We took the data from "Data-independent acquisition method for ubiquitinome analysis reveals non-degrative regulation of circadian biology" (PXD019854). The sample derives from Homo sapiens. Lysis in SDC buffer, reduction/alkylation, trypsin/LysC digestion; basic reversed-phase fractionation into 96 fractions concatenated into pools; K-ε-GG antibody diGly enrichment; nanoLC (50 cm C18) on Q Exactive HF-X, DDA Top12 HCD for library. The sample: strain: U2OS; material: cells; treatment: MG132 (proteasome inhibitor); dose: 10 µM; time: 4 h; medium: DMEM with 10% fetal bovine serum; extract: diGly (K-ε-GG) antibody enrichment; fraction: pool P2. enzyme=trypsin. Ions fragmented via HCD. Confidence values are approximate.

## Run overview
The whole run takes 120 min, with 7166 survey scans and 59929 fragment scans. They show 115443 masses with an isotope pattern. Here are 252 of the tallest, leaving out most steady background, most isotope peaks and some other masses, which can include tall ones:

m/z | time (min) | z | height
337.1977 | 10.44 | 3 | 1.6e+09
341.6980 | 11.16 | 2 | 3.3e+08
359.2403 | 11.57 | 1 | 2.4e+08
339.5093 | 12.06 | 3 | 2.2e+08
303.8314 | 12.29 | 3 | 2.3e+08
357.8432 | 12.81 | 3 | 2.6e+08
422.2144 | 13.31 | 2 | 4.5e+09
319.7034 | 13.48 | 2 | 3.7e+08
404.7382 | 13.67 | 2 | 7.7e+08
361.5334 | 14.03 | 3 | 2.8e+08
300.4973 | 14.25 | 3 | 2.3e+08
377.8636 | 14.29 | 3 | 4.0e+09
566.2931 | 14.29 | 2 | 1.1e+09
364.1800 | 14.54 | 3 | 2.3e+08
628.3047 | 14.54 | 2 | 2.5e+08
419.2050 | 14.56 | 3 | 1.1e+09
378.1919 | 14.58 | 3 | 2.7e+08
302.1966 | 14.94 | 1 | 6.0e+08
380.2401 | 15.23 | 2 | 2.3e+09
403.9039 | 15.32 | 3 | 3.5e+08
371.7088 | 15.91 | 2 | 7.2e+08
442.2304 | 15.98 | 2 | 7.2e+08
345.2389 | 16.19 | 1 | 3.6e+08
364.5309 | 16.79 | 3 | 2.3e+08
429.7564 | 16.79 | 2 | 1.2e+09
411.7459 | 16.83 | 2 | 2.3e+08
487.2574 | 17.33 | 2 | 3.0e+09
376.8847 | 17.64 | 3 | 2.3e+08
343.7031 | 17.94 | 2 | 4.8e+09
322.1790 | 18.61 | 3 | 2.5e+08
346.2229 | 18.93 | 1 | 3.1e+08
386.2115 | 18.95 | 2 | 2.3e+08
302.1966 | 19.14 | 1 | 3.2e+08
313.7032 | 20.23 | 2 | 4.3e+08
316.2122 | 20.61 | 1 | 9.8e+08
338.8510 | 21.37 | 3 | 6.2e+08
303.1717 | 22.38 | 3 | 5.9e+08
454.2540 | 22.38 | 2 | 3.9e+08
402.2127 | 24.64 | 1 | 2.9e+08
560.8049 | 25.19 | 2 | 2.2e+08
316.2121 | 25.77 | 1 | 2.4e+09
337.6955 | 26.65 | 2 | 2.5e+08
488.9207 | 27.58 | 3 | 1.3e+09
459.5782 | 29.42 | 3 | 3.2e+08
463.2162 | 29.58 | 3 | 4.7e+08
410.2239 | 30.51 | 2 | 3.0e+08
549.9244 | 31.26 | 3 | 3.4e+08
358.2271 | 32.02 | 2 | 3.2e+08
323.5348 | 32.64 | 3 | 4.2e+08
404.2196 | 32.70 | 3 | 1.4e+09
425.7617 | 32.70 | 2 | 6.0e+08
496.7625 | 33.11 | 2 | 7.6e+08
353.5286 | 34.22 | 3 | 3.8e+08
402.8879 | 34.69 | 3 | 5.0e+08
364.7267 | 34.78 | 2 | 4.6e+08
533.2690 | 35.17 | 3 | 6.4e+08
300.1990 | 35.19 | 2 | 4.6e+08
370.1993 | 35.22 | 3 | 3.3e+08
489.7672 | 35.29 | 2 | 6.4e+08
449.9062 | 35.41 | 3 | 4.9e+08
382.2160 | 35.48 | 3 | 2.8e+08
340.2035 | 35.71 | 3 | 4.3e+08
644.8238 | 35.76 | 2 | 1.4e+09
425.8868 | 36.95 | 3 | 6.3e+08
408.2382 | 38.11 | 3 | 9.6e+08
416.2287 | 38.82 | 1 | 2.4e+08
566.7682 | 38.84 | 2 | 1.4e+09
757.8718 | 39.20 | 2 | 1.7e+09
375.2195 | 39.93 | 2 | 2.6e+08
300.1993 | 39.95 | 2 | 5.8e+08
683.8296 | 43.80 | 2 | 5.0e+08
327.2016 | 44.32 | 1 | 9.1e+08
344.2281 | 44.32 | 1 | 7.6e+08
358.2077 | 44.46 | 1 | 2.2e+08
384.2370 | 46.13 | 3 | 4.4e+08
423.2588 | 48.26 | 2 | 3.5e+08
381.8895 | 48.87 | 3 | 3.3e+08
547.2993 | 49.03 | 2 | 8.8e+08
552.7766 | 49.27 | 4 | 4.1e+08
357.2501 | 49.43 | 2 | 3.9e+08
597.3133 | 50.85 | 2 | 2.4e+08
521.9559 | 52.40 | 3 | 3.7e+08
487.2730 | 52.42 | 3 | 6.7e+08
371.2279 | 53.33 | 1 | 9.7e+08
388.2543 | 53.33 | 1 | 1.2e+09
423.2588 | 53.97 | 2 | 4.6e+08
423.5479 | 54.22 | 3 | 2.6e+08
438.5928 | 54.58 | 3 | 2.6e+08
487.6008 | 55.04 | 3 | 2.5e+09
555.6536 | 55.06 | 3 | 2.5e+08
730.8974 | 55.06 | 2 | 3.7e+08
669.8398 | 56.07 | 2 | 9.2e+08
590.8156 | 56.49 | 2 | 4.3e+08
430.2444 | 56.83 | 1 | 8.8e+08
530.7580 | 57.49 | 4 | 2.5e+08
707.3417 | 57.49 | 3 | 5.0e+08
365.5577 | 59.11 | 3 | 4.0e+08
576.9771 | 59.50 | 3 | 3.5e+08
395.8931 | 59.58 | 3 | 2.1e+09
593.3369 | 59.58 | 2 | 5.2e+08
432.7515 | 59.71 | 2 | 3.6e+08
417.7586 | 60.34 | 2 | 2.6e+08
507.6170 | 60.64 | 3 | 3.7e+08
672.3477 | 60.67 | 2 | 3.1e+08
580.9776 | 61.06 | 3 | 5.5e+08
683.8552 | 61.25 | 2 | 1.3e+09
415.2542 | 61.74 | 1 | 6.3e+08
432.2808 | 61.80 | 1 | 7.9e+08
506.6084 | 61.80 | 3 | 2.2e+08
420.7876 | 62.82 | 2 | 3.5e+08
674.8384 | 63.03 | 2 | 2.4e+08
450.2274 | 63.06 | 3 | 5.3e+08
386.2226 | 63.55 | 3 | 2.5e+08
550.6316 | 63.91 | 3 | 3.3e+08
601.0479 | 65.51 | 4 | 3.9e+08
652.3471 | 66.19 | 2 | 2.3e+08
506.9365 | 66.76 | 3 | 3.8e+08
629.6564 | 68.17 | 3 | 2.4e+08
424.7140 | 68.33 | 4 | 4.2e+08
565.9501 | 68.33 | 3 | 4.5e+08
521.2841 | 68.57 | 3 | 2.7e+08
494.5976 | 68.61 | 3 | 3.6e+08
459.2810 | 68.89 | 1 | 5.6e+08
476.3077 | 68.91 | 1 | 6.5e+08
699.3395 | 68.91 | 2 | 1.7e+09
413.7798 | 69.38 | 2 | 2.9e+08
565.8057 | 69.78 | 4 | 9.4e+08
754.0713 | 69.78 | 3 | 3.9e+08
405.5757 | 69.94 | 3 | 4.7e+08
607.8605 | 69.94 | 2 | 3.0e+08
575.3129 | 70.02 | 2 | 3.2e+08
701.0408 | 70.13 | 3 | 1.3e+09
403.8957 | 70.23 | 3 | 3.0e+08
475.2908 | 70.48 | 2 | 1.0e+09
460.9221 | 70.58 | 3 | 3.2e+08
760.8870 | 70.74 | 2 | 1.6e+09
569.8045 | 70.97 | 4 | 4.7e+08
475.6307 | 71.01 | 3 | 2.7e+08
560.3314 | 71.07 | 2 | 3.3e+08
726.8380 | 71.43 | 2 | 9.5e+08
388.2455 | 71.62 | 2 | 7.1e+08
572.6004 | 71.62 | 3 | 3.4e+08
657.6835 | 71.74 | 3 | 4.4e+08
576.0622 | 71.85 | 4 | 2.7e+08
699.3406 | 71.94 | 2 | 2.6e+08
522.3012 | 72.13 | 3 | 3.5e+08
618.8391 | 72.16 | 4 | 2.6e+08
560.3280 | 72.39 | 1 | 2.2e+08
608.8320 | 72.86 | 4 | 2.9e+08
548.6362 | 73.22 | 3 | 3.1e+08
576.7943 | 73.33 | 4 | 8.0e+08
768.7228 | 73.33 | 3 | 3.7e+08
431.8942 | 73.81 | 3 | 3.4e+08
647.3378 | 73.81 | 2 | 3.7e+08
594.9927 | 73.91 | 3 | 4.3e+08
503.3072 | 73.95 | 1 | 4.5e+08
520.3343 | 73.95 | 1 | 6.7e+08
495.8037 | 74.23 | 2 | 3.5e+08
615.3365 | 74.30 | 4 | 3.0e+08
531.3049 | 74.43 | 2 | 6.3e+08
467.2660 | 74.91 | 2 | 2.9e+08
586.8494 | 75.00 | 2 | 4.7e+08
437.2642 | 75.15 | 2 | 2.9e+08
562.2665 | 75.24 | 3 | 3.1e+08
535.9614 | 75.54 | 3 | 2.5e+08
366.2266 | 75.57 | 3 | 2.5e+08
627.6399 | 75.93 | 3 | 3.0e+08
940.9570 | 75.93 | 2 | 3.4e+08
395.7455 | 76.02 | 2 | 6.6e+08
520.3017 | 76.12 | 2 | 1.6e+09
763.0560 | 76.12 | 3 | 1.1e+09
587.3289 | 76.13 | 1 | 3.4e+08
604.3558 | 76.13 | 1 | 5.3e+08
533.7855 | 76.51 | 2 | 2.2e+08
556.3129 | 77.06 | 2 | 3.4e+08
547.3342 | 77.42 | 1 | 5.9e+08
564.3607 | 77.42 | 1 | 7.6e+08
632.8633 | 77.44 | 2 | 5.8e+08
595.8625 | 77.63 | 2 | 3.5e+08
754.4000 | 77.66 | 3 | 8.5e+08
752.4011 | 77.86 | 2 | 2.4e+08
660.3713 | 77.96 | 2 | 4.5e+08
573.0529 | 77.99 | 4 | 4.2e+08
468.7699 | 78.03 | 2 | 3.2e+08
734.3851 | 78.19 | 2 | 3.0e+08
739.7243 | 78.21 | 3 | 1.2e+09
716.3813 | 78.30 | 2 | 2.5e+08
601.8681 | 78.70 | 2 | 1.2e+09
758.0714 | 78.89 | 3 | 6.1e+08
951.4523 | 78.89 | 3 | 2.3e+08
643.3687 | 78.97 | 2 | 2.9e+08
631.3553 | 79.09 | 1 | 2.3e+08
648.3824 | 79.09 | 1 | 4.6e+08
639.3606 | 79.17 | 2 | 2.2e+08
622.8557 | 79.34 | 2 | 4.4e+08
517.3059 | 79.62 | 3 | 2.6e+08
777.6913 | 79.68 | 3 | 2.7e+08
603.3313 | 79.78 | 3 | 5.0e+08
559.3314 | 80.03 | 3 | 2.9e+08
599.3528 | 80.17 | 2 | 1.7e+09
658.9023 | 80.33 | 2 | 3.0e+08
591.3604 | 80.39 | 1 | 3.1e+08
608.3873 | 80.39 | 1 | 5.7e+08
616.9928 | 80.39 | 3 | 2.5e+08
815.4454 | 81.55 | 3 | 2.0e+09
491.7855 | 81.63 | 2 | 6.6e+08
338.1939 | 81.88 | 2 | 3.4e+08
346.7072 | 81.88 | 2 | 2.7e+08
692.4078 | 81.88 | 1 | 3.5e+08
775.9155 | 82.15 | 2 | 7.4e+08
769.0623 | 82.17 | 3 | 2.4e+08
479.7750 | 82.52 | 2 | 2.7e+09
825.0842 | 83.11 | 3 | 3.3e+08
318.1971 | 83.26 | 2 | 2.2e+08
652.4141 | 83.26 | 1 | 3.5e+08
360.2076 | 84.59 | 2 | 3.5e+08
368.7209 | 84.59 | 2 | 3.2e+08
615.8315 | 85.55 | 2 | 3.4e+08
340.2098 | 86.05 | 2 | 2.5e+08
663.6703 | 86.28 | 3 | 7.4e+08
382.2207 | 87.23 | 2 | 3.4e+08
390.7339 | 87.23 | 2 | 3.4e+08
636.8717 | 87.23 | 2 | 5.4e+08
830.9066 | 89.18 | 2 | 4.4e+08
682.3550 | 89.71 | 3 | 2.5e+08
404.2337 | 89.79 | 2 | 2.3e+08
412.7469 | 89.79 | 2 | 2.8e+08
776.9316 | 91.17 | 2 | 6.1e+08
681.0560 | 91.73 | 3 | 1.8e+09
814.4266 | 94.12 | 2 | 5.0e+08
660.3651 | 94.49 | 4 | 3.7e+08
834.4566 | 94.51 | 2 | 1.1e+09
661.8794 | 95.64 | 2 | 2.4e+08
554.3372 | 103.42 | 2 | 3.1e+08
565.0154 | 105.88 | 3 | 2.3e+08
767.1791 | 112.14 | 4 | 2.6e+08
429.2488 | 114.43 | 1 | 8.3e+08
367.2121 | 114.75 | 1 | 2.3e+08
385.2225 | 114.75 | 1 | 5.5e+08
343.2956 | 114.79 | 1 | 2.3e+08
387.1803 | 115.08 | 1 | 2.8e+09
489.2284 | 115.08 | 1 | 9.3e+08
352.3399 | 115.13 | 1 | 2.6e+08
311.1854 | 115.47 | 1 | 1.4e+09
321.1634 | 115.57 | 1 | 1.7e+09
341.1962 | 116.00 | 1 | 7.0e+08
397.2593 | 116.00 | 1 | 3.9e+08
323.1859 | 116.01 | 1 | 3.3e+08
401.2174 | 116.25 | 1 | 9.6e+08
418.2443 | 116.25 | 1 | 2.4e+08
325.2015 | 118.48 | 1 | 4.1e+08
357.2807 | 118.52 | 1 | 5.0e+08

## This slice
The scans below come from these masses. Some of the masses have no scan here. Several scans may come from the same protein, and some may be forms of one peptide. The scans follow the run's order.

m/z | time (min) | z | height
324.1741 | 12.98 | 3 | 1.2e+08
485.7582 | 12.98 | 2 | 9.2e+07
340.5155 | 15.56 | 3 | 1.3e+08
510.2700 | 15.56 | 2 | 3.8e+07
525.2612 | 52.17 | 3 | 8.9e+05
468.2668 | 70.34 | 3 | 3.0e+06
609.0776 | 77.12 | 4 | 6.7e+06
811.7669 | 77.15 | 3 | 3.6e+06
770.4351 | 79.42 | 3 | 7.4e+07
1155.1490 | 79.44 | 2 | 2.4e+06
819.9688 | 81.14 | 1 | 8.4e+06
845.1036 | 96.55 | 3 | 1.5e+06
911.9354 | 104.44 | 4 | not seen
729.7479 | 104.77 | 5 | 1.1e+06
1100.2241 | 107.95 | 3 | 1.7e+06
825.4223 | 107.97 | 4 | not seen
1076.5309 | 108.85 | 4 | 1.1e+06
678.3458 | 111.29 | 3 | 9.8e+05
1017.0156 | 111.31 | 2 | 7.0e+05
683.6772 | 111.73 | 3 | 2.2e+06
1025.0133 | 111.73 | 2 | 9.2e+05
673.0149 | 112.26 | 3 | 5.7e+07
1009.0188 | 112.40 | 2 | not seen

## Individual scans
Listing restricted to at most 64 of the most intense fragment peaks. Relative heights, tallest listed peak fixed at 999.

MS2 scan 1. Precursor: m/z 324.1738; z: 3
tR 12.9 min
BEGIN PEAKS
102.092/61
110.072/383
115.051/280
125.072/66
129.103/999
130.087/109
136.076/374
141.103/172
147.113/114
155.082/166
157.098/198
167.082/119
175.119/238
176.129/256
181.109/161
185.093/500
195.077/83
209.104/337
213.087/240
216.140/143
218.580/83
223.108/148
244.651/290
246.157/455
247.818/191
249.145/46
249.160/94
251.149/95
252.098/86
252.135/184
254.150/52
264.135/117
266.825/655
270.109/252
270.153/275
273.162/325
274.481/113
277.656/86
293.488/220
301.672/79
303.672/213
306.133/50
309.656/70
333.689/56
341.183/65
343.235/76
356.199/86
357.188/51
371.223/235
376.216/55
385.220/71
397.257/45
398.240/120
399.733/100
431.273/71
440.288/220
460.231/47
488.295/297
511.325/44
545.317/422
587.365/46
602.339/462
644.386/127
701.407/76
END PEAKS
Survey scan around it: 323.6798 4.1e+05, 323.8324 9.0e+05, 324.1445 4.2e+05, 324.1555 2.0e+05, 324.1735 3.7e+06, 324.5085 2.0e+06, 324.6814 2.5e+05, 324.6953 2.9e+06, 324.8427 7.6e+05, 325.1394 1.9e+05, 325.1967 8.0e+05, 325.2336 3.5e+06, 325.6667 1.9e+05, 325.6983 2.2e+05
Identified fragments:
ion	m/z
y1	175.119
y2	246.157
y3	488.295
y3^2	244.651
y4	545.317
y4^2	273.162
y5	602.339
y5^2	301.672
y6	701.407
b2	213.087
b3	270.109
b2-H2O	195.077
b3-H2O	252.098
a2	185.093
int(PGV)	254.150
int(GGK[GG])	357.188
Peptide candidates:
1. DPGVGGK[GG]AR - very strong, 99%
Source protein: tRNA (34-2'-O)-methyltransferase regulator WDR6 (WDR6, Q9NNW5)

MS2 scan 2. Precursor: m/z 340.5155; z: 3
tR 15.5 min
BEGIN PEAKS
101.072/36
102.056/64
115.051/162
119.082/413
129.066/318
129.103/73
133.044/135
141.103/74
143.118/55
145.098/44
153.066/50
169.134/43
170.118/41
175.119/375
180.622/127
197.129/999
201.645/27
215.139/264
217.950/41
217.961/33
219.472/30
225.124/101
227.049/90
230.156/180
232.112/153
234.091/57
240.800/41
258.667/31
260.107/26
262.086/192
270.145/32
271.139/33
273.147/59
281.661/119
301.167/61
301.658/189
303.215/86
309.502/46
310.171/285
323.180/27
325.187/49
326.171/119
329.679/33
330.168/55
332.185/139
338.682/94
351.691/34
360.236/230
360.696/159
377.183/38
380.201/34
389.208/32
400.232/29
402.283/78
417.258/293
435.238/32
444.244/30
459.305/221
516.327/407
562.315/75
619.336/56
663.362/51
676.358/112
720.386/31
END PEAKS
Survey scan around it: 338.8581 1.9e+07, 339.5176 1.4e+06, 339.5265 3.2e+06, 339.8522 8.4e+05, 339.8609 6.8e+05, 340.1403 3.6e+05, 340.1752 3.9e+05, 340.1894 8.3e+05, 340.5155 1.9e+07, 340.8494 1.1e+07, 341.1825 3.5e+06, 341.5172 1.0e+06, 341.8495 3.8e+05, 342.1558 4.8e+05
Identified fragments:
ion	m/z
y1	175.119
y2	417.258
y3	516.327
y3^2	258.667
y4	676.358
y4^2	338.682
y5^2	389.208
y2-NH3	400.232
y4-NH3^2	330.168
y5-H2O^2	380.201
b2-H2O	225.124
b3-H2O	326.171
a1	102.056
a2	215.139
Imm-C(cam)	133.044
Peptide candidates:
1. EITC[Carbamidomethyl]VK[GG]R - very strong, 99%
Source protein: tRNA (34-2'-O)-methyltransferase regulator WDR6 (WDR6, Q9NNW5)

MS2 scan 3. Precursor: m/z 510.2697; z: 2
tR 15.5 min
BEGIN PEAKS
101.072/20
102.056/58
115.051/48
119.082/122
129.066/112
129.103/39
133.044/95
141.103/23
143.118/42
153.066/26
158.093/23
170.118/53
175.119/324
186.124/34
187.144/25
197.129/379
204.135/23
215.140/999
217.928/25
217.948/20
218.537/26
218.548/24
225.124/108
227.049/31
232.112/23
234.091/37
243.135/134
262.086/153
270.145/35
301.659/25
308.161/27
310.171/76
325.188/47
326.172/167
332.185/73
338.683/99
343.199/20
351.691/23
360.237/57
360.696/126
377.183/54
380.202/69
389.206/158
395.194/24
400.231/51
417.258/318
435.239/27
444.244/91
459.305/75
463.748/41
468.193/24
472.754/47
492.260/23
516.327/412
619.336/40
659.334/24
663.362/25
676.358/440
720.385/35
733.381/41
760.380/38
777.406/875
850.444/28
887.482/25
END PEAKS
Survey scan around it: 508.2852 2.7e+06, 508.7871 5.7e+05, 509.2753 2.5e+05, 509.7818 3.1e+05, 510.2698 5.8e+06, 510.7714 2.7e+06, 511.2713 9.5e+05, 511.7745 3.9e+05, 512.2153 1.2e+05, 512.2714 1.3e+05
The same neutral mass as scan 2, in a different charge state and at about the same time. Shared peaks include that scan's y1, y2, y3, y4, y4^2 and y5^2.
Identified fragments:
ion	m/z
y1	175.119
y2	417.258
y3	516.327
y4	676.358
y4^2	338.683
y5	777.406
y5^2	389.206
b2	243.135
y1-NH3	158.093
y2-NH3	400.231
y4-NH3	659.334
y5-NH3	760.380
y5-H2O^2	380.202
b2-H2O	225.124
b3-H2O	326.172
a1	102.056
a2	215.140
int(TC[Carbamidomethyl]-CO)	234.091
int(TC[Carbamidomethyl])	262.086
Imm-C(cam)	133.044
Peptide candidates:
1. EITC[Carbamidomethyl]VK[GG]R - very strong, 99%
Source protein: tRNA (34-2'-O)-methyltransferase regulator WDR6 (WDR6, Q9NNW5)

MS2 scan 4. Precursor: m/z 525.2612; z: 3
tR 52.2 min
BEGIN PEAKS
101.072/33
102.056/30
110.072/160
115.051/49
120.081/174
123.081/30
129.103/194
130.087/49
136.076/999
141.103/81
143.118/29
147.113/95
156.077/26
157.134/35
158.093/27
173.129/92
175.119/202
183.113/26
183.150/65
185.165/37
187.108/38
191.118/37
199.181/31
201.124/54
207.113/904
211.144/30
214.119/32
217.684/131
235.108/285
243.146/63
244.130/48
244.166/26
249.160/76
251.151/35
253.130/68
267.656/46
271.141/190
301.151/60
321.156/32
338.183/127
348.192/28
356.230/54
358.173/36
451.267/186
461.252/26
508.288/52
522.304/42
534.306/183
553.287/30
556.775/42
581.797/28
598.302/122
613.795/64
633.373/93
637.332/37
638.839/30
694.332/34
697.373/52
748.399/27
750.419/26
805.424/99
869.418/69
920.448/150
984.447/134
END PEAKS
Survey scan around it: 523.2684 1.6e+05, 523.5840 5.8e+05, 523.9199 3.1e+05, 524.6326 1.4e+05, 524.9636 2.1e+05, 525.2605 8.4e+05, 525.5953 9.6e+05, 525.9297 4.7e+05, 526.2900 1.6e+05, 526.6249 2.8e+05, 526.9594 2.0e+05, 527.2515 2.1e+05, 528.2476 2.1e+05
Identified fragments:
ion	m/z
y1	175.119
y2	338.183
y3	451.267
y4	598.302
y5	697.373
y7	869.418
y8	984.447
y9^2	613.795
b2	235.108
b3	348.192
y1-NH3	158.093
y2-NH3	321.156
y4-CH4SO	534.306
y5-CH4SO	633.373
y6-CH4SO	748.399
y7-CH4SO	805.424
y8-CH4SO	920.448
y9-CH4SO^2	581.797
a2	207.113
int(LK[GG])	356.230
int(K[GG]D)	358.173
Imm-Y	136.076
Peptide candidates:
1. AYLK[GG]DGDVM[Oxidation]LYR - very strong, 99%
Source protein: tRNA (34-2'-O)-methyltransferase regulator WDR6 (WDR6, Q9NNW5)

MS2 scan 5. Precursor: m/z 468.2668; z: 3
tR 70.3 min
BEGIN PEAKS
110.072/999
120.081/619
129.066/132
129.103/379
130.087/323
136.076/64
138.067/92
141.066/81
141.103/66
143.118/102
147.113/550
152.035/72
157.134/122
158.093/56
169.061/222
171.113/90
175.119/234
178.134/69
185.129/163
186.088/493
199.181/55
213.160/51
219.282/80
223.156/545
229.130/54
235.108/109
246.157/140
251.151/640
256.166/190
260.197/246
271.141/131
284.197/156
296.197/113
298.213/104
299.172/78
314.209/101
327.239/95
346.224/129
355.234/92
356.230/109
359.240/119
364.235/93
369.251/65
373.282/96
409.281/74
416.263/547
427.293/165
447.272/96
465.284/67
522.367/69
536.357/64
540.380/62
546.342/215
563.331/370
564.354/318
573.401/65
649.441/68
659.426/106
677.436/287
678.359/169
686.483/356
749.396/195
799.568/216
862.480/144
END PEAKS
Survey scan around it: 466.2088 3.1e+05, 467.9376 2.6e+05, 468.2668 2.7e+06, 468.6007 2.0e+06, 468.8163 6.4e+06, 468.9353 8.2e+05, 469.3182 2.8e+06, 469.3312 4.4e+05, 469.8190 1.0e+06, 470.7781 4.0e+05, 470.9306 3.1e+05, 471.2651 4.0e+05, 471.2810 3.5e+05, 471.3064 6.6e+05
Identified fragments:
ion	m/z
y1	175.119
y2	246.157
y3	359.240
y4	416.263
y5	563.331
y6	678.359
y7	749.396
y8	862.480
b2	186.088
b3	299.172
y2-NH3	229.130
b2-NH3	169.061
a2	158.093
Imm-F	120.081
Peptide candidates:
1. GQIK[GG]LADFGLAR - strong, 85%
2. GQLK[GG]IADFGLAR - very weak, 10%
Source protein: Cyclin-dependent kinase 12 (CDK12, Q9NYV4) (or a close relative)
Likely co-fragmented peptide: HLLTVLLK (2+, m/z 468.82): y1 147.113, b2 251.151, y2 260.197, b3 364.235, y3 373.282, b4 465.284, b5 564.354, y5 573.401, b6 677.436, y6 686.483, y7 799.568

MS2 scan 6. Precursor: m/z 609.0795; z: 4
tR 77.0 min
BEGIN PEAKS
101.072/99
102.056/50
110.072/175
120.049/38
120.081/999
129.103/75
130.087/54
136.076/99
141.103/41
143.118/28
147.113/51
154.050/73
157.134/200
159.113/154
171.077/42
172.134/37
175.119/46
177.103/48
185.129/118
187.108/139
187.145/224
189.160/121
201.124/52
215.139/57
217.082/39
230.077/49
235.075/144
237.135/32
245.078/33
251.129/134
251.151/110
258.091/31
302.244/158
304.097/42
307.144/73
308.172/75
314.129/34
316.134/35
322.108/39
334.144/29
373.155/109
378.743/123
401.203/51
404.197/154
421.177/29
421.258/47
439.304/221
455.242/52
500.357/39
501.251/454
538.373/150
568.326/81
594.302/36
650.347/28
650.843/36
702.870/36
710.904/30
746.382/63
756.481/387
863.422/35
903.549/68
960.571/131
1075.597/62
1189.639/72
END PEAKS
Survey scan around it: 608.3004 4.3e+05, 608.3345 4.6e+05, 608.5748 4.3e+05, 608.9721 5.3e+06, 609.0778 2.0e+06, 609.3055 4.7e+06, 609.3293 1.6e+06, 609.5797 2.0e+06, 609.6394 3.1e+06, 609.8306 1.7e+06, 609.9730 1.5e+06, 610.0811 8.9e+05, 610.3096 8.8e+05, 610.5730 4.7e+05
Identified fragments:
ion	m/z
y1	147.113
y2	307.144
y3	404.197
y4	501.251
y4^2	251.129
b2	185.129
b4	401.203
y1-H2O	129.103
y1-NH3	130.087
a2	157.134
Imm-E	102.056
Imm-H	110.072
Peptide candidates:
1. ALTDIK[GG]IATGHNIIDELPPC[Carbamidomethyl]K - strong, 90%
Source protein: Synaptophysin-like protein 1 (SYPL1, Q16563)

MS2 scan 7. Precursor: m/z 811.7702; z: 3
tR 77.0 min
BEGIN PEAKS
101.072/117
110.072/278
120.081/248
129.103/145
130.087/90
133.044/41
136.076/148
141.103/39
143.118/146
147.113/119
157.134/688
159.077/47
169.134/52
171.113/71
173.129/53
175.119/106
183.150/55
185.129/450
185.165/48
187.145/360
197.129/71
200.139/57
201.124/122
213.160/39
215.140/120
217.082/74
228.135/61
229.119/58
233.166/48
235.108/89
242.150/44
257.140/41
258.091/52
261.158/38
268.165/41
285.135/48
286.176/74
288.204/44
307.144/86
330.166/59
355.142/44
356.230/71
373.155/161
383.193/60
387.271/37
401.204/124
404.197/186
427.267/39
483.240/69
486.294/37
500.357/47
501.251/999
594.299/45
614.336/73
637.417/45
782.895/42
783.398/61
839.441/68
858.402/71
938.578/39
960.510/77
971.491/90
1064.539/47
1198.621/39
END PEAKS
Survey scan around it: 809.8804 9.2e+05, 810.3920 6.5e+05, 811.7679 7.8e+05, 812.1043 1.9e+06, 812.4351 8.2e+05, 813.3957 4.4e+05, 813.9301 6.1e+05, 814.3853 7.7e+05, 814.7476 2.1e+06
Same neutral mass as scan 6, in a different charge state and at about the same time. Recurring here: scan 6's b2, b4, y1, y2, y3 and y4.
Identified fragments:
ion	m/z
y1	147.113
y2	307.144
y3	404.197
y4	501.251
y5	614.336
y7	858.402
y8	971.491
y10	1198.621
y14^2	782.895
y15^2	839.441
y16^2	960.510
b2	185.129
b3	286.176
b4	401.204
y1-H2O	129.103
y1-NH3	130.087
y4-H2O	483.240
b3-H2O	268.165
b4-H2O	383.193
a2	157.134
int(TG)	159.077
int(LT-CO)	187.145
int(LT-H2O)	197.129
int(NI-CO)	200.139
int(DI-CO)	201.124
int(LT)	215.140
int(TD)	217.082
int(NI)	228.135
int(DI)	229.119
int(PC[Carbamidomethyl])	258.091
int(LTD)	330.166
int(PPC[Carbamidomethyl])	355.142
int(IK[GG])	356.230
int(K[GG]IA)	427.267
Imm-H	110.072
Imm-C(cam)	133.044
y14^2 iso1	783.398
Peptide candidates:
1. ALTDIK[GG]IATGHNIIDELPPC[Carbamidomethyl]K - very strong, 99%
Source protein: Synaptophysin-like protein 1 (SYPL1, Q16563)

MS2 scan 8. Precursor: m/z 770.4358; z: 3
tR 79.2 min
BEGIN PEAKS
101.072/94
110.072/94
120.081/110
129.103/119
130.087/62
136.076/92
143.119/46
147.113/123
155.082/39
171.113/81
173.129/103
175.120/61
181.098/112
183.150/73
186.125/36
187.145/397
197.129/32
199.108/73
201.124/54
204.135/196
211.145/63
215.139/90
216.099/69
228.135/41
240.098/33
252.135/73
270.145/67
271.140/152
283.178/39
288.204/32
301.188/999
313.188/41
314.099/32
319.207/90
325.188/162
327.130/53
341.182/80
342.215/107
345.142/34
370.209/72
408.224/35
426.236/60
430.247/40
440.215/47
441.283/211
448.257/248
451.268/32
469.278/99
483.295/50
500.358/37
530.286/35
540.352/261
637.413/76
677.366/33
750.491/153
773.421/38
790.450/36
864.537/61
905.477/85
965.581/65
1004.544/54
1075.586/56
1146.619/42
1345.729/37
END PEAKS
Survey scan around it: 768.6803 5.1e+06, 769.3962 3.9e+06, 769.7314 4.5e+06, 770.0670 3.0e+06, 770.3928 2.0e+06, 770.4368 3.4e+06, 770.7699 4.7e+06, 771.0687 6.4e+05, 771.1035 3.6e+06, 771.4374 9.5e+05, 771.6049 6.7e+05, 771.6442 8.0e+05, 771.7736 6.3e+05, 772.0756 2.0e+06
Identified fragments:
ion	m/z
y1	147.113
y2	204.135
y3	301.188
y4	448.257
y7	790.450
y8	905.477
y9	1004.544
y10	1075.586
y11	1146.619
b2	342.215
b3	441.283
b4	540.352
b5^2	319.207
b6	750.491
b7	864.537
b8	965.581
b8^2	483.295
y1-H2O	129.103
y1-NH3	130.087
y2-H2O	186.125
y3-H2O	283.178
y4-H2O	430.247
y7-NH3	773.421
b2-NH3	325.188
int(AV-CO)	143.119
int(PG)	155.082
int(AV)	171.113
int(TP-H2O)	181.098
int(PI-CO)	183.150
int(TL-CO)	187.145
int(VP)	197.129
int(TP)	199.108
int(PI)	211.145
int(TL)	215.139
int(NT)	216.099
int(IN)	228.135
int(PTA-H2O)	252.135
int(PTA)	270.145
int(DQT-H2O)	327.130
int(PTAA)	341.182
int(DQT)	345.142
int(PINT)	426.236
Imm-Q	101.072
Imm-F	120.081
Peptide candidates:
1. VK[GG]VVPINTPTAAVDQTLFPGK - very strong, 99%
Source protein: tRNA (34-2'-O)-methyltransferase regulator WDR6 (WDR6, Q9NNW5)

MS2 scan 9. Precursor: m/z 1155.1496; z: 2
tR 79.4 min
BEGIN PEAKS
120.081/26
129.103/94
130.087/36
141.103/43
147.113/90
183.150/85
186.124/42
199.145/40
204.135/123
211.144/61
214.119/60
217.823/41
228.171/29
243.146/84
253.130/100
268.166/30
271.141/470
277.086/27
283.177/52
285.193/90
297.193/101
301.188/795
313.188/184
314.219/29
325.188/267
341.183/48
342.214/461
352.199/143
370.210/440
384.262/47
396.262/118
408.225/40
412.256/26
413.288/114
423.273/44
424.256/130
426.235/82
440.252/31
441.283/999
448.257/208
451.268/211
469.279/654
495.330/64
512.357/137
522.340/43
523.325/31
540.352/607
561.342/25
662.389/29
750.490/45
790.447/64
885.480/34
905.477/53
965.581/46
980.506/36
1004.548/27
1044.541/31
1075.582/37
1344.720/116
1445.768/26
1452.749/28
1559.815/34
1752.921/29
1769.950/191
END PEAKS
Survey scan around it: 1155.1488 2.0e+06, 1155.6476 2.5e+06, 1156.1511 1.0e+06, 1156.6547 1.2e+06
The same neutral mass as scan 8, at another charge and at about the same time. Recurring here: that scan's y1, y2, y3, y4, y7, y8, y9 and y10.
Identified fragments:
ion	m/z
y1	147.113
y2	204.135
y3	301.188
y4	448.257
y5	561.342
y6	662.389
y7	790.447
y8	905.477
y9	1004.548
y10	1075.582
y13	1344.720
y14	1445.768
y15	1559.815
y17	1769.950
y17^2	885.480
b2	342.214
b3	441.283
b4	540.352
b6	750.490
b8	965.581
y1-H2O	129.103
y1-NH3	130.087
y2-H2O	186.124
y3-H2O	283.177
y17-NH3	1752.921
b2-NH3	325.188
b3-H2O	423.273
b3-NH3	424.256
b4-H2O	522.340
b4-NH3	523.325
a2	314.219
a3	413.288
a4	512.357
int(PI-CO)	183.150
int(VV)	199.145
int(PI)	211.144
int(PTAA)	341.183
int(PINT)	426.235
int(PTAAV)	440.252
Imm-F	120.081
Peptide candidates:
1. VK[GG]VVPINTPTAAVDQTLFPGK - very strong, 99%
Source protein: tRNA (34-2'-O)-methyltransferase regulator WDR6 (WDR6, Q9NNW5)

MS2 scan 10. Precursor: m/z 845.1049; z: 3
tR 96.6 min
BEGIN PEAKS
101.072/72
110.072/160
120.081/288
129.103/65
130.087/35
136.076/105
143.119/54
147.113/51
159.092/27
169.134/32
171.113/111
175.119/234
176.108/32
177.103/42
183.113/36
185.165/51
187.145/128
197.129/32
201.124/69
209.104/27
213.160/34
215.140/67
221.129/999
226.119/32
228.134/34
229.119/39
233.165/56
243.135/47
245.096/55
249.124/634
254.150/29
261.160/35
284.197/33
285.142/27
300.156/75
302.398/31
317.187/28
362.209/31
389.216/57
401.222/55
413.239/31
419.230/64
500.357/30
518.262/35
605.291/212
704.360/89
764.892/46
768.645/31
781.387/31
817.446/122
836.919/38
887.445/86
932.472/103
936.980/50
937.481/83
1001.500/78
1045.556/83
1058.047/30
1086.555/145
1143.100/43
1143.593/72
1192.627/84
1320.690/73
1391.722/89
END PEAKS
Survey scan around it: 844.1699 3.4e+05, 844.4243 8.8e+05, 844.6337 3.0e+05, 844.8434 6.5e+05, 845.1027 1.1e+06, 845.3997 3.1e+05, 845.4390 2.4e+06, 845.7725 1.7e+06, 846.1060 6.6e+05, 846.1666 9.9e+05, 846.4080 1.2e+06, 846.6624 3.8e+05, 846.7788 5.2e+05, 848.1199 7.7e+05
Identified fragments:
ion	m/z
y1	175.119
y3	389.216
y4	518.262
y5	605.291
y6	704.360
y7	817.446
y8	932.472
y9	1045.556
y10	1192.627
y11	1320.690
y12	1391.722
y13^2	764.892
y15^2	836.919
y16^2	887.445
y17^2	936.980
y18^2	1001.500
y19^2	1058.047
y20^2	1086.555
y21^2	1143.100
b2	249.124
b3	362.209
b4	419.230
b4-H2O	401.222
a2	221.129
int(IG-CO)	143.119
int(IG)	171.113
int(VT-H2O)	183.113
int(LV-CO)	185.165
int(VT)	201.124
int(HA)	209.104
int(LV)	213.160
int(LE-CO)	215.140
int(EV)	229.119
int(FI-CO)	233.165
int(LE)	243.135
int(FI)	261.160
int(IGL)	284.197
int(GLE)	300.156
int(IGLE)	413.239
Imm-Q	101.072
Imm-H	110.072
Imm-F	120.081
y17^2 iso1	937.481
y21^2 iso1	1143.593
Peptide candidates:
1. TFIGLEVTSGHAQFLDLVSEVDR - very strong, 99%
Source protein: U6 snRNA phosphodiesterase 1 (USB1, Q9BQ65)

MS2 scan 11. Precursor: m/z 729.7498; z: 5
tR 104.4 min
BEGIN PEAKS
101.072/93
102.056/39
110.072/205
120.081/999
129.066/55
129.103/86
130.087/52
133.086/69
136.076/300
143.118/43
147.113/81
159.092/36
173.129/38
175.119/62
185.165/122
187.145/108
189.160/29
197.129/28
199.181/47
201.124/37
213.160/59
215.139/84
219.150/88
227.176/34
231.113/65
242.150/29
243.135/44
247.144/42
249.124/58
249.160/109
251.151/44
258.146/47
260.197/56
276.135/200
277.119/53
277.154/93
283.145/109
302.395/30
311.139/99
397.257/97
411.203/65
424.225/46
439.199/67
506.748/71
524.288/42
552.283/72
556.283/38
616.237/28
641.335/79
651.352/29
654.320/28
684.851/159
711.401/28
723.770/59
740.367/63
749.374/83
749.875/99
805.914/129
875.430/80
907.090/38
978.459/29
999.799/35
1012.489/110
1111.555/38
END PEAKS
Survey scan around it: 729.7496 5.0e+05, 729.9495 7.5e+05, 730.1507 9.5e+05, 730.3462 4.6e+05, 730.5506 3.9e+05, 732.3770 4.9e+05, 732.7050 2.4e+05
Identified fragments:
ion	m/z
y1	147.113
y2	260.197
y3	397.257
y7	875.430
y8	1012.489
y8^2	506.748
y9	1111.555
y9^2	556.283
y12^2	684.851
y13^2	749.374
y14^2	805.914
b2	129.066
b3	276.135
b4	439.199
b5	552.283
b6	651.352
y1-H2O	129.103
y1-NH3	130.087
y13-H2O^2	740.367
a2	101.072
a4	411.203
a5	524.288
int(LV-CO)	185.165
int(LL-CO)	199.181
int(LV)	213.160
int(LE-CO)	215.139
int(VF-CO)	219.150
int(LL)	227.176
int(LE)	243.135
int(VF)	247.144
int(FE-CO)	249.124
int(YL-CO)	249.160
int(HI)	251.151
int(SGL)	258.146
int(FE)	277.119
int(YL)	277.154
int(FY-CO)	283.145
int(FY)	311.139
int(FYL)	424.225
Imm-E	102.056
Imm-H	110.072
Imm-F	120.081
Imm-Y	136.076
y13^2 iso1	749.875
Peptide candidates:
1. GAFYLVFEYM[Oxidation]DHDLM[Oxidation]GLLESGLVHFSEDHIK - very strong, 99%
Source protein: Cyclin-dependent kinase 12 (CDK12, Q9NYV4)

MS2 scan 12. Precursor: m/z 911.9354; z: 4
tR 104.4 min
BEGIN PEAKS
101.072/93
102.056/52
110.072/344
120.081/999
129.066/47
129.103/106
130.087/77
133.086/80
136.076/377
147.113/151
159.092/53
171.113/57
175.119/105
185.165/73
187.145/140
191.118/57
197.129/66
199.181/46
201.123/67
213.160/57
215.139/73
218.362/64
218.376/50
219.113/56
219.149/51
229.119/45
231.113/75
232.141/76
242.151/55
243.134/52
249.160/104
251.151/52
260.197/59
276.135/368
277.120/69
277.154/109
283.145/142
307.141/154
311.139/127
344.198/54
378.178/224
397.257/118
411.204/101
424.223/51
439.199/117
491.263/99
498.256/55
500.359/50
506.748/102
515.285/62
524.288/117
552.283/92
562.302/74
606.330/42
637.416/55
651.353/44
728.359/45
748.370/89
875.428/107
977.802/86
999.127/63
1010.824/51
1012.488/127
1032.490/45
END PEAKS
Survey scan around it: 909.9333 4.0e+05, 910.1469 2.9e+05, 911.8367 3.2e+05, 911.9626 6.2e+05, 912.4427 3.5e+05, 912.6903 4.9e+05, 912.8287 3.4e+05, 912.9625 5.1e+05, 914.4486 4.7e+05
The same neutral mass as scan 11, in a different charge state and at about the same time. Shared peaks include scan 11's b5, b6, y1, y2, y3, y7, y8 and y8^2.
Identified fragments:
ion	m/z
y1	147.113
y2	260.197
y3	397.257
y6	728.359
y7	875.428
y8	1012.488
y8^2	506.748
b2	129.066
b3	276.135
b4	439.199
b5	552.283
b6	651.353
y1-H2O	129.103
y1-NH3	130.087
a2	101.072
a4	411.204
a5	524.288
int(GL)	171.113
int(LV-CO)	185.165
int(AF-CO)	191.118
int(DL-CO)	201.123
int(LV)	213.160
int(LE-CO)	215.139
int(AF)	219.113
int(DL)	229.119
int(LE)	243.134
int(YL-CO)	249.160
int(HI)	251.151
int(FE)	277.120
int(YL)	277.154
int(FY-CO)	283.145
int(FY)	311.139
int(FYL)	424.223
Imm-E	102.056
Imm-H	110.072
Imm-F	120.081
Imm-Y	136.076
Peptide candidates:
1. GAFYLVFEYM[Oxidation]DHDLM[Oxidation]GLLESGLVHFSEDHIK - strong, 90%
Source protein: Cyclin-dependent kinase 12 (CDK12, Q9NYV4)

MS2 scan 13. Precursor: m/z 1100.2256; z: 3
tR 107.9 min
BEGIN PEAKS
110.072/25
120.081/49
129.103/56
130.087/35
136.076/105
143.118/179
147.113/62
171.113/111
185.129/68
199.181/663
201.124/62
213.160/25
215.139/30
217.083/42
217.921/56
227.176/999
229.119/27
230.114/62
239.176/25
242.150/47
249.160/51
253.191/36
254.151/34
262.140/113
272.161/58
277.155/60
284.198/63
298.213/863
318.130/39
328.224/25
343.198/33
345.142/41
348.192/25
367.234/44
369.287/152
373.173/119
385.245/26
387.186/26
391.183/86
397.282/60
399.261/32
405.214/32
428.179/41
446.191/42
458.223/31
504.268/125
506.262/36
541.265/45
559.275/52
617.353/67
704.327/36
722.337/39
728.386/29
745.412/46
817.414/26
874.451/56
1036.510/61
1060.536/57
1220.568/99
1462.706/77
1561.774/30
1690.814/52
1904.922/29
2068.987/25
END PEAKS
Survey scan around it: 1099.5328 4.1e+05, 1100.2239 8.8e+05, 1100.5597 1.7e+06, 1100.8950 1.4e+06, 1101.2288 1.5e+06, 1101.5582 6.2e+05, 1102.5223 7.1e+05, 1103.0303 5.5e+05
Identified fragments:
ion	m/z
y1	147.113
y2	262.140
y3	391.183
y4	504.268
y5	617.353
y6	745.412
y7	874.451
y8	1060.536
y9	1220.568
y10	1462.706
y11	1561.774
y12	1690.814
y14	1904.922
b2	227.176
b3	298.213
b4	397.282
y1-H2O	129.103
y1-NH3	130.087
y3-H2O	373.173
y6-NH3	728.386
a2	199.181
a4	369.287
int(AV-CO)	143.118
int(AV)	171.113
int(LA)	185.129
int(VT)	201.124
int(TD)	217.083
int(VE)	229.119
int(TGA)	230.114
int(QL)	242.150
int(LY-CO)	249.160
int(AVT-H2O)	254.151
int(AVT)	272.161
int(LY)	277.155
int(LAV)	284.198
int(TDT)	318.130
int(TGAL)	343.198
int(DTGA)	345.142
int(ALY)	348.192
int(LAVT)	385.245
int(AVTD)	387.186
int(GALY)	405.214
Imm-Y	136.076
Peptide candidates:
1. LLAVTDTGALYLYDVEVK[GG]C[Carbamidomethyl]WEQLLEDK - very strong, 99%
Source protein: tRNA (34-2'-O)-methyltransferase regulator WDR6 (WDR6, Q9NNW5)

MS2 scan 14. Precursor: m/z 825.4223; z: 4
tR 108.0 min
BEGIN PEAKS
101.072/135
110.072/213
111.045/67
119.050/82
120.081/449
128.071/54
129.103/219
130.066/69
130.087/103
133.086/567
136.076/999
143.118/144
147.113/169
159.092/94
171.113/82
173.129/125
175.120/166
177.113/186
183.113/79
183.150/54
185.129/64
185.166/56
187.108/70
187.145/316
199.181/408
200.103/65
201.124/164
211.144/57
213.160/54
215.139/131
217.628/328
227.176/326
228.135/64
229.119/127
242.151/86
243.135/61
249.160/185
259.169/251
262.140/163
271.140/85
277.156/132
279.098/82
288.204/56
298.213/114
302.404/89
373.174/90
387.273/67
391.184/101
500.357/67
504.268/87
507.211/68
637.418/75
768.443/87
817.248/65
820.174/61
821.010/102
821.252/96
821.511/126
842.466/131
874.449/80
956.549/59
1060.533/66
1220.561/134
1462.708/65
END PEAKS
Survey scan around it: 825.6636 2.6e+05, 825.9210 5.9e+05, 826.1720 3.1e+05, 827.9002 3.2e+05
The same neutral mass as scan 13, in a different charge state and at about the same time. Shared peaks include that scan's y1, y2, y3, y4, y7, y8, y9 and y10.
Identified fragments:
ion	m/z
y1	147.113
y2	262.140
y3	391.184
y4	504.268
y7	874.449
y8	1060.533
y9	1220.561
y10	1462.708
b2	227.176
b3	298.213
b9	842.466
y1-H2O	129.103
y1-NH3	130.087
y3-H2O	373.174
a2	199.181
int(GAL)	242.151
int(YDVE)	507.211
Imm-Q	101.072
Imm-Y	136.076
Imm-W	159.092
Peptide candidates:
1. LLAVTDTGALYLYDVEVK[GG]C[Carbamidomethyl]WEQLLEDK - strong, 90%
Source protein: tRNA (34-2'-O)-methyltransferase regulator WDR6 (WDR6, Q9NNW5)

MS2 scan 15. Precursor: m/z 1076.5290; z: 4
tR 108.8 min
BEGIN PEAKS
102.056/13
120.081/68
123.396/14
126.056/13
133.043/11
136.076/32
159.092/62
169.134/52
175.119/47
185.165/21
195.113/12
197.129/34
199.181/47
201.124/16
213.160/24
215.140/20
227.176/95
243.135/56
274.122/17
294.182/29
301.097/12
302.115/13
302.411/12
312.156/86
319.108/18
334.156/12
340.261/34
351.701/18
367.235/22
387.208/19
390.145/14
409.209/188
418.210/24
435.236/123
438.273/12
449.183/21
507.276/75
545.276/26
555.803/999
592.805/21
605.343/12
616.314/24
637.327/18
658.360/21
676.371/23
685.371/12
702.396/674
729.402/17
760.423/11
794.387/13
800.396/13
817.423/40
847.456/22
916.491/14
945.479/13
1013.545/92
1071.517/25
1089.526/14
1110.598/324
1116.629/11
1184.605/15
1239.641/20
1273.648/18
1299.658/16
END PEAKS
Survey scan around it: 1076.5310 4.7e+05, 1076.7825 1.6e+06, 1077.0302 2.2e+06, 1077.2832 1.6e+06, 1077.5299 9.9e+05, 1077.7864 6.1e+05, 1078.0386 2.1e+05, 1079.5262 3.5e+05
Identified fragments:
ion	m/z
y1	175.119
y3	435.236
y5	605.343
y6	702.396
y6^2	351.701
y7	817.423
y8	916.491
y9	1013.545
y9^2	507.276
y10	1110.598
y10^2	555.803
y11	1239.641
b2	227.176
b3	340.261
b6	658.360
b7	729.402
b9	945.479
b11	1089.526
b13	1273.648
y3-NH3	418.210
y6-NH3	685.371
y7-NH3	800.396
b11-H2O	1071.517
b12-H2O	1184.605
a2	199.181
int(PV-CO)	169.134
int(VL-CO)	185.165
int(PP)	195.113
int(PV)	197.129
int(SL)	201.124
int(VL)	213.160
int(LT)	215.140
int(LE)	243.135
int(LC[Carbamidomethyl])	274.122
int(PPV)	294.182
int(C[Carbamidomethyl]SA-H2O)	301.097
int(WD)	302.115
int(PVD)	312.156
int(C[Carbamidomethyl]SA)	319.108
int(FW)	334.156
int(LLC[Carbamidomethyl])	387.208
int(C[Carbamidomethyl]SAA)	390.145
int(PPVD)	409.209
int(FWD)	449.183
Imm-E	102.056
Imm-F	120.081
Imm-C(cam)	133.043
Imm-Y	136.076
Imm-W	159.092
Peptide candidates:
1. LLLC[Carbamidomethyl]SAATDGSLAFWDLTTM[Oxidation]LDHDSTVLEPPVDPGLPYR - strong, 90%
Source protein: tRNA (34-2'-O)-methyltransferase regulator WDR6 (WDR6, Q9NNW5)

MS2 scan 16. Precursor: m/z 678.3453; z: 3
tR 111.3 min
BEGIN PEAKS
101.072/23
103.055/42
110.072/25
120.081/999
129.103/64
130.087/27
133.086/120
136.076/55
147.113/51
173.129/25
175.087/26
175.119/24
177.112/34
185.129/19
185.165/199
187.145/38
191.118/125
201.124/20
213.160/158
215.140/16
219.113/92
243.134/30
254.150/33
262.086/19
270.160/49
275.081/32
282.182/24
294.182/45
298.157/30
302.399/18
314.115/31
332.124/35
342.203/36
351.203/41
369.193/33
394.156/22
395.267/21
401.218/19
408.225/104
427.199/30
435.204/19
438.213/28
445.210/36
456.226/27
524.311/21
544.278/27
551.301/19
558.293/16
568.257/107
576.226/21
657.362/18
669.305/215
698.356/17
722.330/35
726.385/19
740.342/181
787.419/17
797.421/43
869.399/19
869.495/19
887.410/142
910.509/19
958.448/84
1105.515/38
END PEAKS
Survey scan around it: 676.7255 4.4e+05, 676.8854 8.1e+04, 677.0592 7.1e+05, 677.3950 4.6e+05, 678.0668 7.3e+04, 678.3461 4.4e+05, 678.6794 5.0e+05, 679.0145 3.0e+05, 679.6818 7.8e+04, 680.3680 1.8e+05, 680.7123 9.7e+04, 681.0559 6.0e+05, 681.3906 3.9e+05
Identified fragments:
ion	m/z
y1	147.113
y2	294.182
y3	351.203
y4	408.225
y5	568.257
y6	669.305
y7	740.342
y8	887.410
y9	958.448
y10	1105.515
b2	213.160
b3	342.203
b4	544.278
b5	657.362
y1-H2O	129.103
y1-NH3	130.087
y7-H2O	722.330
y8-H2O	869.399
y8-H2O^2	435.204
b7-H2O	797.421
b8-H2O	910.509
a2	185.165
int(SI-CO)	173.129
int(IA)	185.129
int(FA-CO)	191.118
int(SI)	201.124
int(LE-CO)	215.140
int(FA)	219.113
int(LE)	243.134
int(TC[Carbamidomethyl])	262.086
int(C[Carbamidomethyl]GG)	275.081
int(EW[Oxidation]-H2O)	314.115
int(EW[Oxidation])	332.124
int(LEW[Oxidation]-H2O)	427.199
int(LEW[Oxidation])	445.210
int(LEW[Oxidation]I)	558.293
Imm-F	120.081
Peptide candidates:
1. VLEW[Oxidation]IASIFAFATC[Carbamidomethyl]GGFK - strong, 90%
Source protein: Synaptophysin-like protein 1 (SYPL1, Q16563)

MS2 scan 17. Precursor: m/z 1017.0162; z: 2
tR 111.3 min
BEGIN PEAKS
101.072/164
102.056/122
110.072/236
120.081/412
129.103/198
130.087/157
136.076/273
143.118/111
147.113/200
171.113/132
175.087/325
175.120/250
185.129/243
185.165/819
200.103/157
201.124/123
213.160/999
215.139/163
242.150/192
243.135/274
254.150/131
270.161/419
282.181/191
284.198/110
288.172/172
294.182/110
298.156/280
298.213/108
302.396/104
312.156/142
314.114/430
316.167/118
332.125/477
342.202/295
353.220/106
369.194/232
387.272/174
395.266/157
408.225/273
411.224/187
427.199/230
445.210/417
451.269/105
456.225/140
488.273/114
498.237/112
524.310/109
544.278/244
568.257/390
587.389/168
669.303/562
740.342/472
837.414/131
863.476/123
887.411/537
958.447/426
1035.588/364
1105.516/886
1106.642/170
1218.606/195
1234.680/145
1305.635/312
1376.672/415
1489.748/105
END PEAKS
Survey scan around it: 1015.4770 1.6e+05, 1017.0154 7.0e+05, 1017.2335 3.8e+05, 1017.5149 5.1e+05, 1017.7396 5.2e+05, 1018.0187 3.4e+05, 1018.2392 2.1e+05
The same neutral mass as scan 16, in a different charge state and at about the same time. Recurring here: that scan's y2, y4, y5, y6, y7, y8, y9 and y10.
Identified fragments:
ion	m/z
y1	147.113
y2	294.182
y4	408.225
y5	568.257
y6	669.303
y7	740.342
y8	887.411
y9	958.447
y10	1105.516
y11	1218.606
y12	1305.635
y13	1376.672
y14	1489.748
b2	213.160
b3	342.202
b4	544.278
y1-H2O	129.103
y1-NH3	130.087
y15-H2O^2	837.414
a2	185.165
int(IA)	185.129
int(SI)	201.124
int(LE-CO)	215.139
int(LE)	243.135
int(W[Oxidation]I-CO)	288.172
int(EW[Oxidation]-H2O)	314.114
int(W[Oxidation]I)	316.167
int(EW[Oxidation])	332.125
int(LEW[Oxidation]-H2O)	427.199
int(LEW[Oxidation])	445.210
Imm-E	102.056
Imm-F	120.081
Peptide candidates:
1. VLEW[Oxidation]IASIFAFATC[Carbamidomethyl]GGFK - strong, 90%
Source protein: Synaptophysin-like protein 1 (SYPL1, Q16563)

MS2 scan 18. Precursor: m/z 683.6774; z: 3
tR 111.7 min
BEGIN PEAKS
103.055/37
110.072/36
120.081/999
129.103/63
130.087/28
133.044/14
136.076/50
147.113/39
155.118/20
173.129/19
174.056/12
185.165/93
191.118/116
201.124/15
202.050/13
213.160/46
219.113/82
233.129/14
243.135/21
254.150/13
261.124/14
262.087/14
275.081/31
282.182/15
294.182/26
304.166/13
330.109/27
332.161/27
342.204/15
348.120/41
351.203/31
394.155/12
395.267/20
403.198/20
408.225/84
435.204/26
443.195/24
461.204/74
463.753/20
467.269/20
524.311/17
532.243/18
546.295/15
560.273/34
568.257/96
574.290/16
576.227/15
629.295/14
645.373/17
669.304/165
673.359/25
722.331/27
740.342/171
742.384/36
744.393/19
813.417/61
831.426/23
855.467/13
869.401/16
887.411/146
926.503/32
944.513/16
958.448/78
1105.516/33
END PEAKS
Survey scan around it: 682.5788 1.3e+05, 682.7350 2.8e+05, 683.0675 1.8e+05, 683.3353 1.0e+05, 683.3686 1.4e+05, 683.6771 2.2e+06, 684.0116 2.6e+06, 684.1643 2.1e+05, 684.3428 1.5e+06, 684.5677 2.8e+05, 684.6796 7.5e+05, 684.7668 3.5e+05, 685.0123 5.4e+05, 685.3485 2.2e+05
Relative to scan 17, the neutral mass is about 15.99 Da heavier. Shared peaks include that scan's y2, y4, y5, y6, y7, y8, y9 and y10. Shifted by that mass: scan 17's b4 to 560.273.
Identified fragments:
ion	m/z
y1	147.113
y2	294.182
y3	351.203
y4	408.225
y5	568.257
y6	669.304
y7	740.342
y8	887.411
y9	958.448
y10	1105.516
b2	213.160
b3	342.204
b4	560.273
b5	673.359
b6	744.393
b7	831.426
b8	944.513
y1-H2O	129.103
y1-NH3	130.087
y7-H2O	722.331
y8-H2O	869.401
y8-H2O^2	435.204
b7-H2O	813.417
b8-H2O	926.503
a2	185.165
int(SI-CO)	173.129
int(FA-CO)	191.118
int(SI)	201.124
int(FA)	219.113
int(LE)	243.135
int(TC[Carbamidomethyl])	262.087
int(C[Carbamidomethyl]GG)	275.081
int(W[Dioxidation]I-CO)	304.166
int(EW[Dioxidation]-H2O)	330.109
int(W[Dioxidation]I)	332.161
int(EW[Dioxidation])	348.120
int(W[Dioxidation]IA)	403.198
int(LEW[Dioxidation]-H2O)	443.195
int(LEW[Dioxidation])	461.204
int(EW[Dioxidation]IA)	532.243
int(LEW[Dioxidation]I)	574.290
Imm-F	120.081
Imm-C(cam)	133.044
Peptide candidates:
1. VLEW[Dioxidation]IASIFAFATC[Carbamidomethyl]GGFK - strong, 90%
Source protein: Synaptophysin-like protein 1 (SYPL1, Q16563)

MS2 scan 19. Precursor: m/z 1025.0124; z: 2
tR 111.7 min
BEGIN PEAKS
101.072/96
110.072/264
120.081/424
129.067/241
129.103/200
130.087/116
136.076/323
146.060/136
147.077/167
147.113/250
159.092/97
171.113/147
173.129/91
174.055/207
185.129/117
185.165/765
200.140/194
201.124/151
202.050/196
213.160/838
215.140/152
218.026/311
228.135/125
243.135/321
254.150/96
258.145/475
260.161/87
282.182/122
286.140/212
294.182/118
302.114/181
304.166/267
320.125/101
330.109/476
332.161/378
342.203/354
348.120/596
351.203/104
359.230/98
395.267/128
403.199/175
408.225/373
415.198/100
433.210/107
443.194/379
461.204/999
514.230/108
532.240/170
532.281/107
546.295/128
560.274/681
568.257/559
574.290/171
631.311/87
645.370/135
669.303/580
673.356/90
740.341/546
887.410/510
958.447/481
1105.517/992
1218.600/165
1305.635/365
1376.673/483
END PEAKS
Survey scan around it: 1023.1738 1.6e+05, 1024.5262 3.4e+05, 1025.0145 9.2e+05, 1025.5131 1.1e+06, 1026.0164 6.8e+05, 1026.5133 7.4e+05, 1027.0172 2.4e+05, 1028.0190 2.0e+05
Same neutral mass as scan 18, in a different charge state and at about the same time. Recurring here: scan 18's y3, y4, y5, y6, y7, y8, y9 and y10.
Identified fragments:
ion	m/z
y1	147.113
y2	294.182
y3	351.203
y4	408.225
y5	568.257
y6	669.303
y7	740.341
y8	887.410
y9	958.447
y10	1105.517
y11	1218.600
y12	1305.635
y13	1376.673
b2	213.160
b3	342.203
b4	560.274
b5	673.356
y1-H2O	129.103
y1-NH3	130.087
a2	185.165
a4	532.281
int(SI-CO)	173.129
int(IA)	185.129
int(SI)	201.124
int(LE-CO)	215.140
int(LE)	243.135
int(W[Dioxidation]I-CO)	304.166
int(EW[Dioxidation]-CO)	320.125
int(EW[Dioxidation]-H2O)	330.109
int(W[Dioxidation]I)	332.161
int(EW[Dioxidation])	348.120
int(W[Dioxidation]IA)	403.199
int(LEW[Dioxidation]-H2O)	443.194
int(LEW[Dioxidation])	461.204
int(EW[Dioxidation]IA)	532.240
int(LEW[Dioxidation]I)	574.290
Imm-F	120.081
Imm-W	159.092
Peptide candidates:
1. VLEW[Dioxidation]IASIFAFATC[Carbamidomethyl]GGFK - strong, 90%
Source protein: Synaptophysin-like protein 1 (SYPL1, Q16563)

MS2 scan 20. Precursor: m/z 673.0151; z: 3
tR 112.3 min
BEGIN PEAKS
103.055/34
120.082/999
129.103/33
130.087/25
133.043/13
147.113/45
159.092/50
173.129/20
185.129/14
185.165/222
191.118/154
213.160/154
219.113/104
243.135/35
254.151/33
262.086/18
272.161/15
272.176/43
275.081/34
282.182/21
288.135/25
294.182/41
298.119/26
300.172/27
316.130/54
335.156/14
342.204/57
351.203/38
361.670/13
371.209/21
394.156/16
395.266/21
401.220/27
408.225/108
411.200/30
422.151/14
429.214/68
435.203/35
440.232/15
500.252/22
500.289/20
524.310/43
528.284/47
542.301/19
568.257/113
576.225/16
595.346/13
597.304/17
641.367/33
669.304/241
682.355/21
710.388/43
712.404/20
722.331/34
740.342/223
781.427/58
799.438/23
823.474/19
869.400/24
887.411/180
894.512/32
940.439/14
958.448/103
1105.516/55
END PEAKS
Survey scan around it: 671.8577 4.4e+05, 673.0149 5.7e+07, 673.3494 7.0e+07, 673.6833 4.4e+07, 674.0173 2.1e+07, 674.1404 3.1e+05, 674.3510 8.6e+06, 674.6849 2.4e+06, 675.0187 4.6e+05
Compared with scan 16, this peptide measures about 15.99 Da lighter. Recurring here: that scan's y3, y4, y5, y6, y7, y8, y9 and y10. Moved by the same mass: scan 16's b4 to 528.284, b5 to 641.367.
Identified fragments:
ion	m/z
y1	147.113
y2	294.182
y3	351.203
y4	408.225
y5	568.257
y6	669.304
y6^2	335.156
y7	740.342
y8	887.411
y9	958.448
y10	1105.516
b2	213.160
b3	342.204
b4	528.284
b5	641.367
b6	712.404
b7	799.438
y1-H2O	129.103
y1-NH3	130.087
y7-H2O	722.331
y7-H2O^2	361.670
y8-H2O	869.400
y8-H2O^2	435.203
y9-H2O	940.439
b7-H2O	781.427
b8-H2O	894.512
a2	185.165
a4	500.289
int(IA)	185.129
int(FA-CO)	191.118
int(FA)	219.113
int(LE)	243.135
int(IAS-H2O)	254.151
int(TC[Carbamidomethyl])	262.086
int(IAS)	272.161
int(WI-CO)	272.176
int(C[Carbamidomethyl]GG)	275.081
int(EW-CO)	288.135
int(EW-H2O)	298.119
int(WI)	300.172
int(EW)	316.130
int(WIA)	371.209
int(LEW-H2O)	411.200
int(C[Carbamidomethyl]GGF)	422.151
int(LEW)	429.214
int(EWIA)	500.252
int(LEWI)	542.301
Imm-F	120.082
Imm-C(cam)	133.043
Imm-W	159.092
Peptide candidates:
1. VLEWIASIFAFATC[Carbamidomethyl]GGFK - very strong, 99%
Source protein: Synaptophysin-like protein 1 (SYPL1, Q16563)

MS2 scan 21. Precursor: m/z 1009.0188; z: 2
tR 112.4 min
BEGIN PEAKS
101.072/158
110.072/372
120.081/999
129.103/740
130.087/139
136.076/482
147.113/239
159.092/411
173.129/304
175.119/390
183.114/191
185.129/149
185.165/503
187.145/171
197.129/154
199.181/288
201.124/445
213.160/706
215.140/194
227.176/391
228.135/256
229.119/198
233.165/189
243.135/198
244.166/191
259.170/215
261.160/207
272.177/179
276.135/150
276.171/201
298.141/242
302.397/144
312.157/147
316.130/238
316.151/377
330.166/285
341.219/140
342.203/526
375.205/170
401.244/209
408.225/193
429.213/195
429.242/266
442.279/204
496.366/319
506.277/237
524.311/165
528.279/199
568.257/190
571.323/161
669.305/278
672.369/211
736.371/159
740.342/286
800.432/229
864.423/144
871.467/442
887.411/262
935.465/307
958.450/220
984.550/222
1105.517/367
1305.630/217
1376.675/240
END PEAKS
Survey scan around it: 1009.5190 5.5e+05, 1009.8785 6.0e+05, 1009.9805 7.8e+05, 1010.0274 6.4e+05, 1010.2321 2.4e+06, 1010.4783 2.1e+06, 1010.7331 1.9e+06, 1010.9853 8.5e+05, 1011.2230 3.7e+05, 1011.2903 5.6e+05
Same neutral mass as scan 20, at another charge and at about the same time. The peaks in common include scan 20's y1, y4, y5, y6, y7, y8, y9 and y10.
Identified fragments:
ion	m/z
y1	147.113
y4	408.225
y5	568.257
y6	669.305
y7	740.342
y8	887.411
y9	958.450
y10	1105.517
y12	1305.630
y13	1376.675
b2	213.160
b3	342.203
b4	528.279
y1-H2O	129.103
y1-NH3	130.087
y2-H2O	276.171
y14-H2O^2	736.371
a2	185.165
int(LEW)	429.213
Imm-F	120.081
Imm-W	159.092
Peptide candidates:
1. VLEWIASIFAFATC[Carbamidomethyl]GGFK - very strong, 99%
Source protein: Synaptophysin-like protein 1 (SYPL1, Q16563)

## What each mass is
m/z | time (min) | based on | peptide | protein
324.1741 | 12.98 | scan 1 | DPGVGGK[GG]AR | WDR6
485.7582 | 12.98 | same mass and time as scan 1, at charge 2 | DPGVGGK[GG]AR | WDR6
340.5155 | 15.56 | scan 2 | EITC[Carbamidomethyl]VK[GG]R | WDR6
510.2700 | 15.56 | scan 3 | EITC[Carbamidomethyl]VK[GG]R | WDR6
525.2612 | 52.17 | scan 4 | AYLK[GG]DGDVM[Oxidation]LYR | WDR6
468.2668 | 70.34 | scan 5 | GQIK[GG]LADFGLAR | CDK12 (or a close relative)
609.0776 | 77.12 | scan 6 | ALTDIK[GG]IATGHNIIDELPPC[Carbamidomethyl]K | SYPL1
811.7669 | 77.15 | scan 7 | ALTDIK[GG]IATGHNIIDELPPC[Carbamidomethyl]K | SYPL1
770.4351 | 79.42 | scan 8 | VK[GG]VVPINTPTAAVDQTLFPGK | WDR6
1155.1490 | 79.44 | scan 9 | VK[GG]VVPINTPTAAVDQTLFPGK | WDR6
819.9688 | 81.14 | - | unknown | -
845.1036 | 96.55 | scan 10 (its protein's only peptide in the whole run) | TFIGLEVTSGHAQFLDLVSEVDR | USB1 (rests on one peptide)
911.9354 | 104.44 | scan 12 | GAFYLVFEYM[Oxidation]DHDLM[Oxidation]GLLESGLVHFSEDHIK | CDK12
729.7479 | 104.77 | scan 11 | GAFYLVFEYM[Oxidation]DHDLM[Oxidation]GLLESGLVHFSEDHIK | CDK12
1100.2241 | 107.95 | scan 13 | LLAVTDTGALYLYDVEVK[GG]C[Carbamidomethyl]WEQLLEDK | WDR6
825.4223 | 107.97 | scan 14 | LLAVTDTGALYLYDVEVK[GG]C[Carbamidomethyl]WEQLLEDK | WDR6
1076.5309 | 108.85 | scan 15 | LLLC[Carbamidomethyl]SAATDGSLAFWDLTTM[Oxidation]LDHDSTVLEPPVDPGLPYR | WDR6
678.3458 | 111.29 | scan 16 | VLEW[Oxidation]IASIFAFATC[Carbamidomethyl]GGFK | SYPL1
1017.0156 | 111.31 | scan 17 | VLEW[Oxidation]IASIFAFATC[Carbamidomethyl]GGFK | SYPL1
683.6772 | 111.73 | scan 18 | VLEW[Dioxidation]IASIFAFATC[Carbamidomethyl]GGFK | SYPL1
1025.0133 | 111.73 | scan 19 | VLEW[Dioxidation]IASIFAFATC[Carbamidomethyl]GGFK | SYPL1
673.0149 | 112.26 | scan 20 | VLEWIASIFAFATC[Carbamidomethyl]GGFK | SYPL1
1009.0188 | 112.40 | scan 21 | VLEWIASIFAFATC[Carbamidomethyl]GGFK | SYPL1

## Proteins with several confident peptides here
- Scans 1, 2, 3, 4, 8, 9, 13, 14 and 15: 6 peptides of tRNA (34-2'-O)-methyltransferase regulator WDR6 (WDR6, Q9NNW5). These scans cover residues 362-388, 417-437, 527-535, 672-683, 703-709 and 930-968 of its 1121 residues.
- Scans 5, 11 and 12: 2 peptides of Cyclin-dependent kinase 12 (CDK12, Q9NYV4). These scans cover residues 807-837 and 871-882 of its 1490 residues. 1 of the peptides could also come from a close relative.
- Scans 6, 7, 16, 17, 18, 19, 20 and 21: 2 peptides of Synaptophysin-like protein 1 (SYPL1, Q16563). These scans cover residues 38-55 and 174-194 of its 259 residues.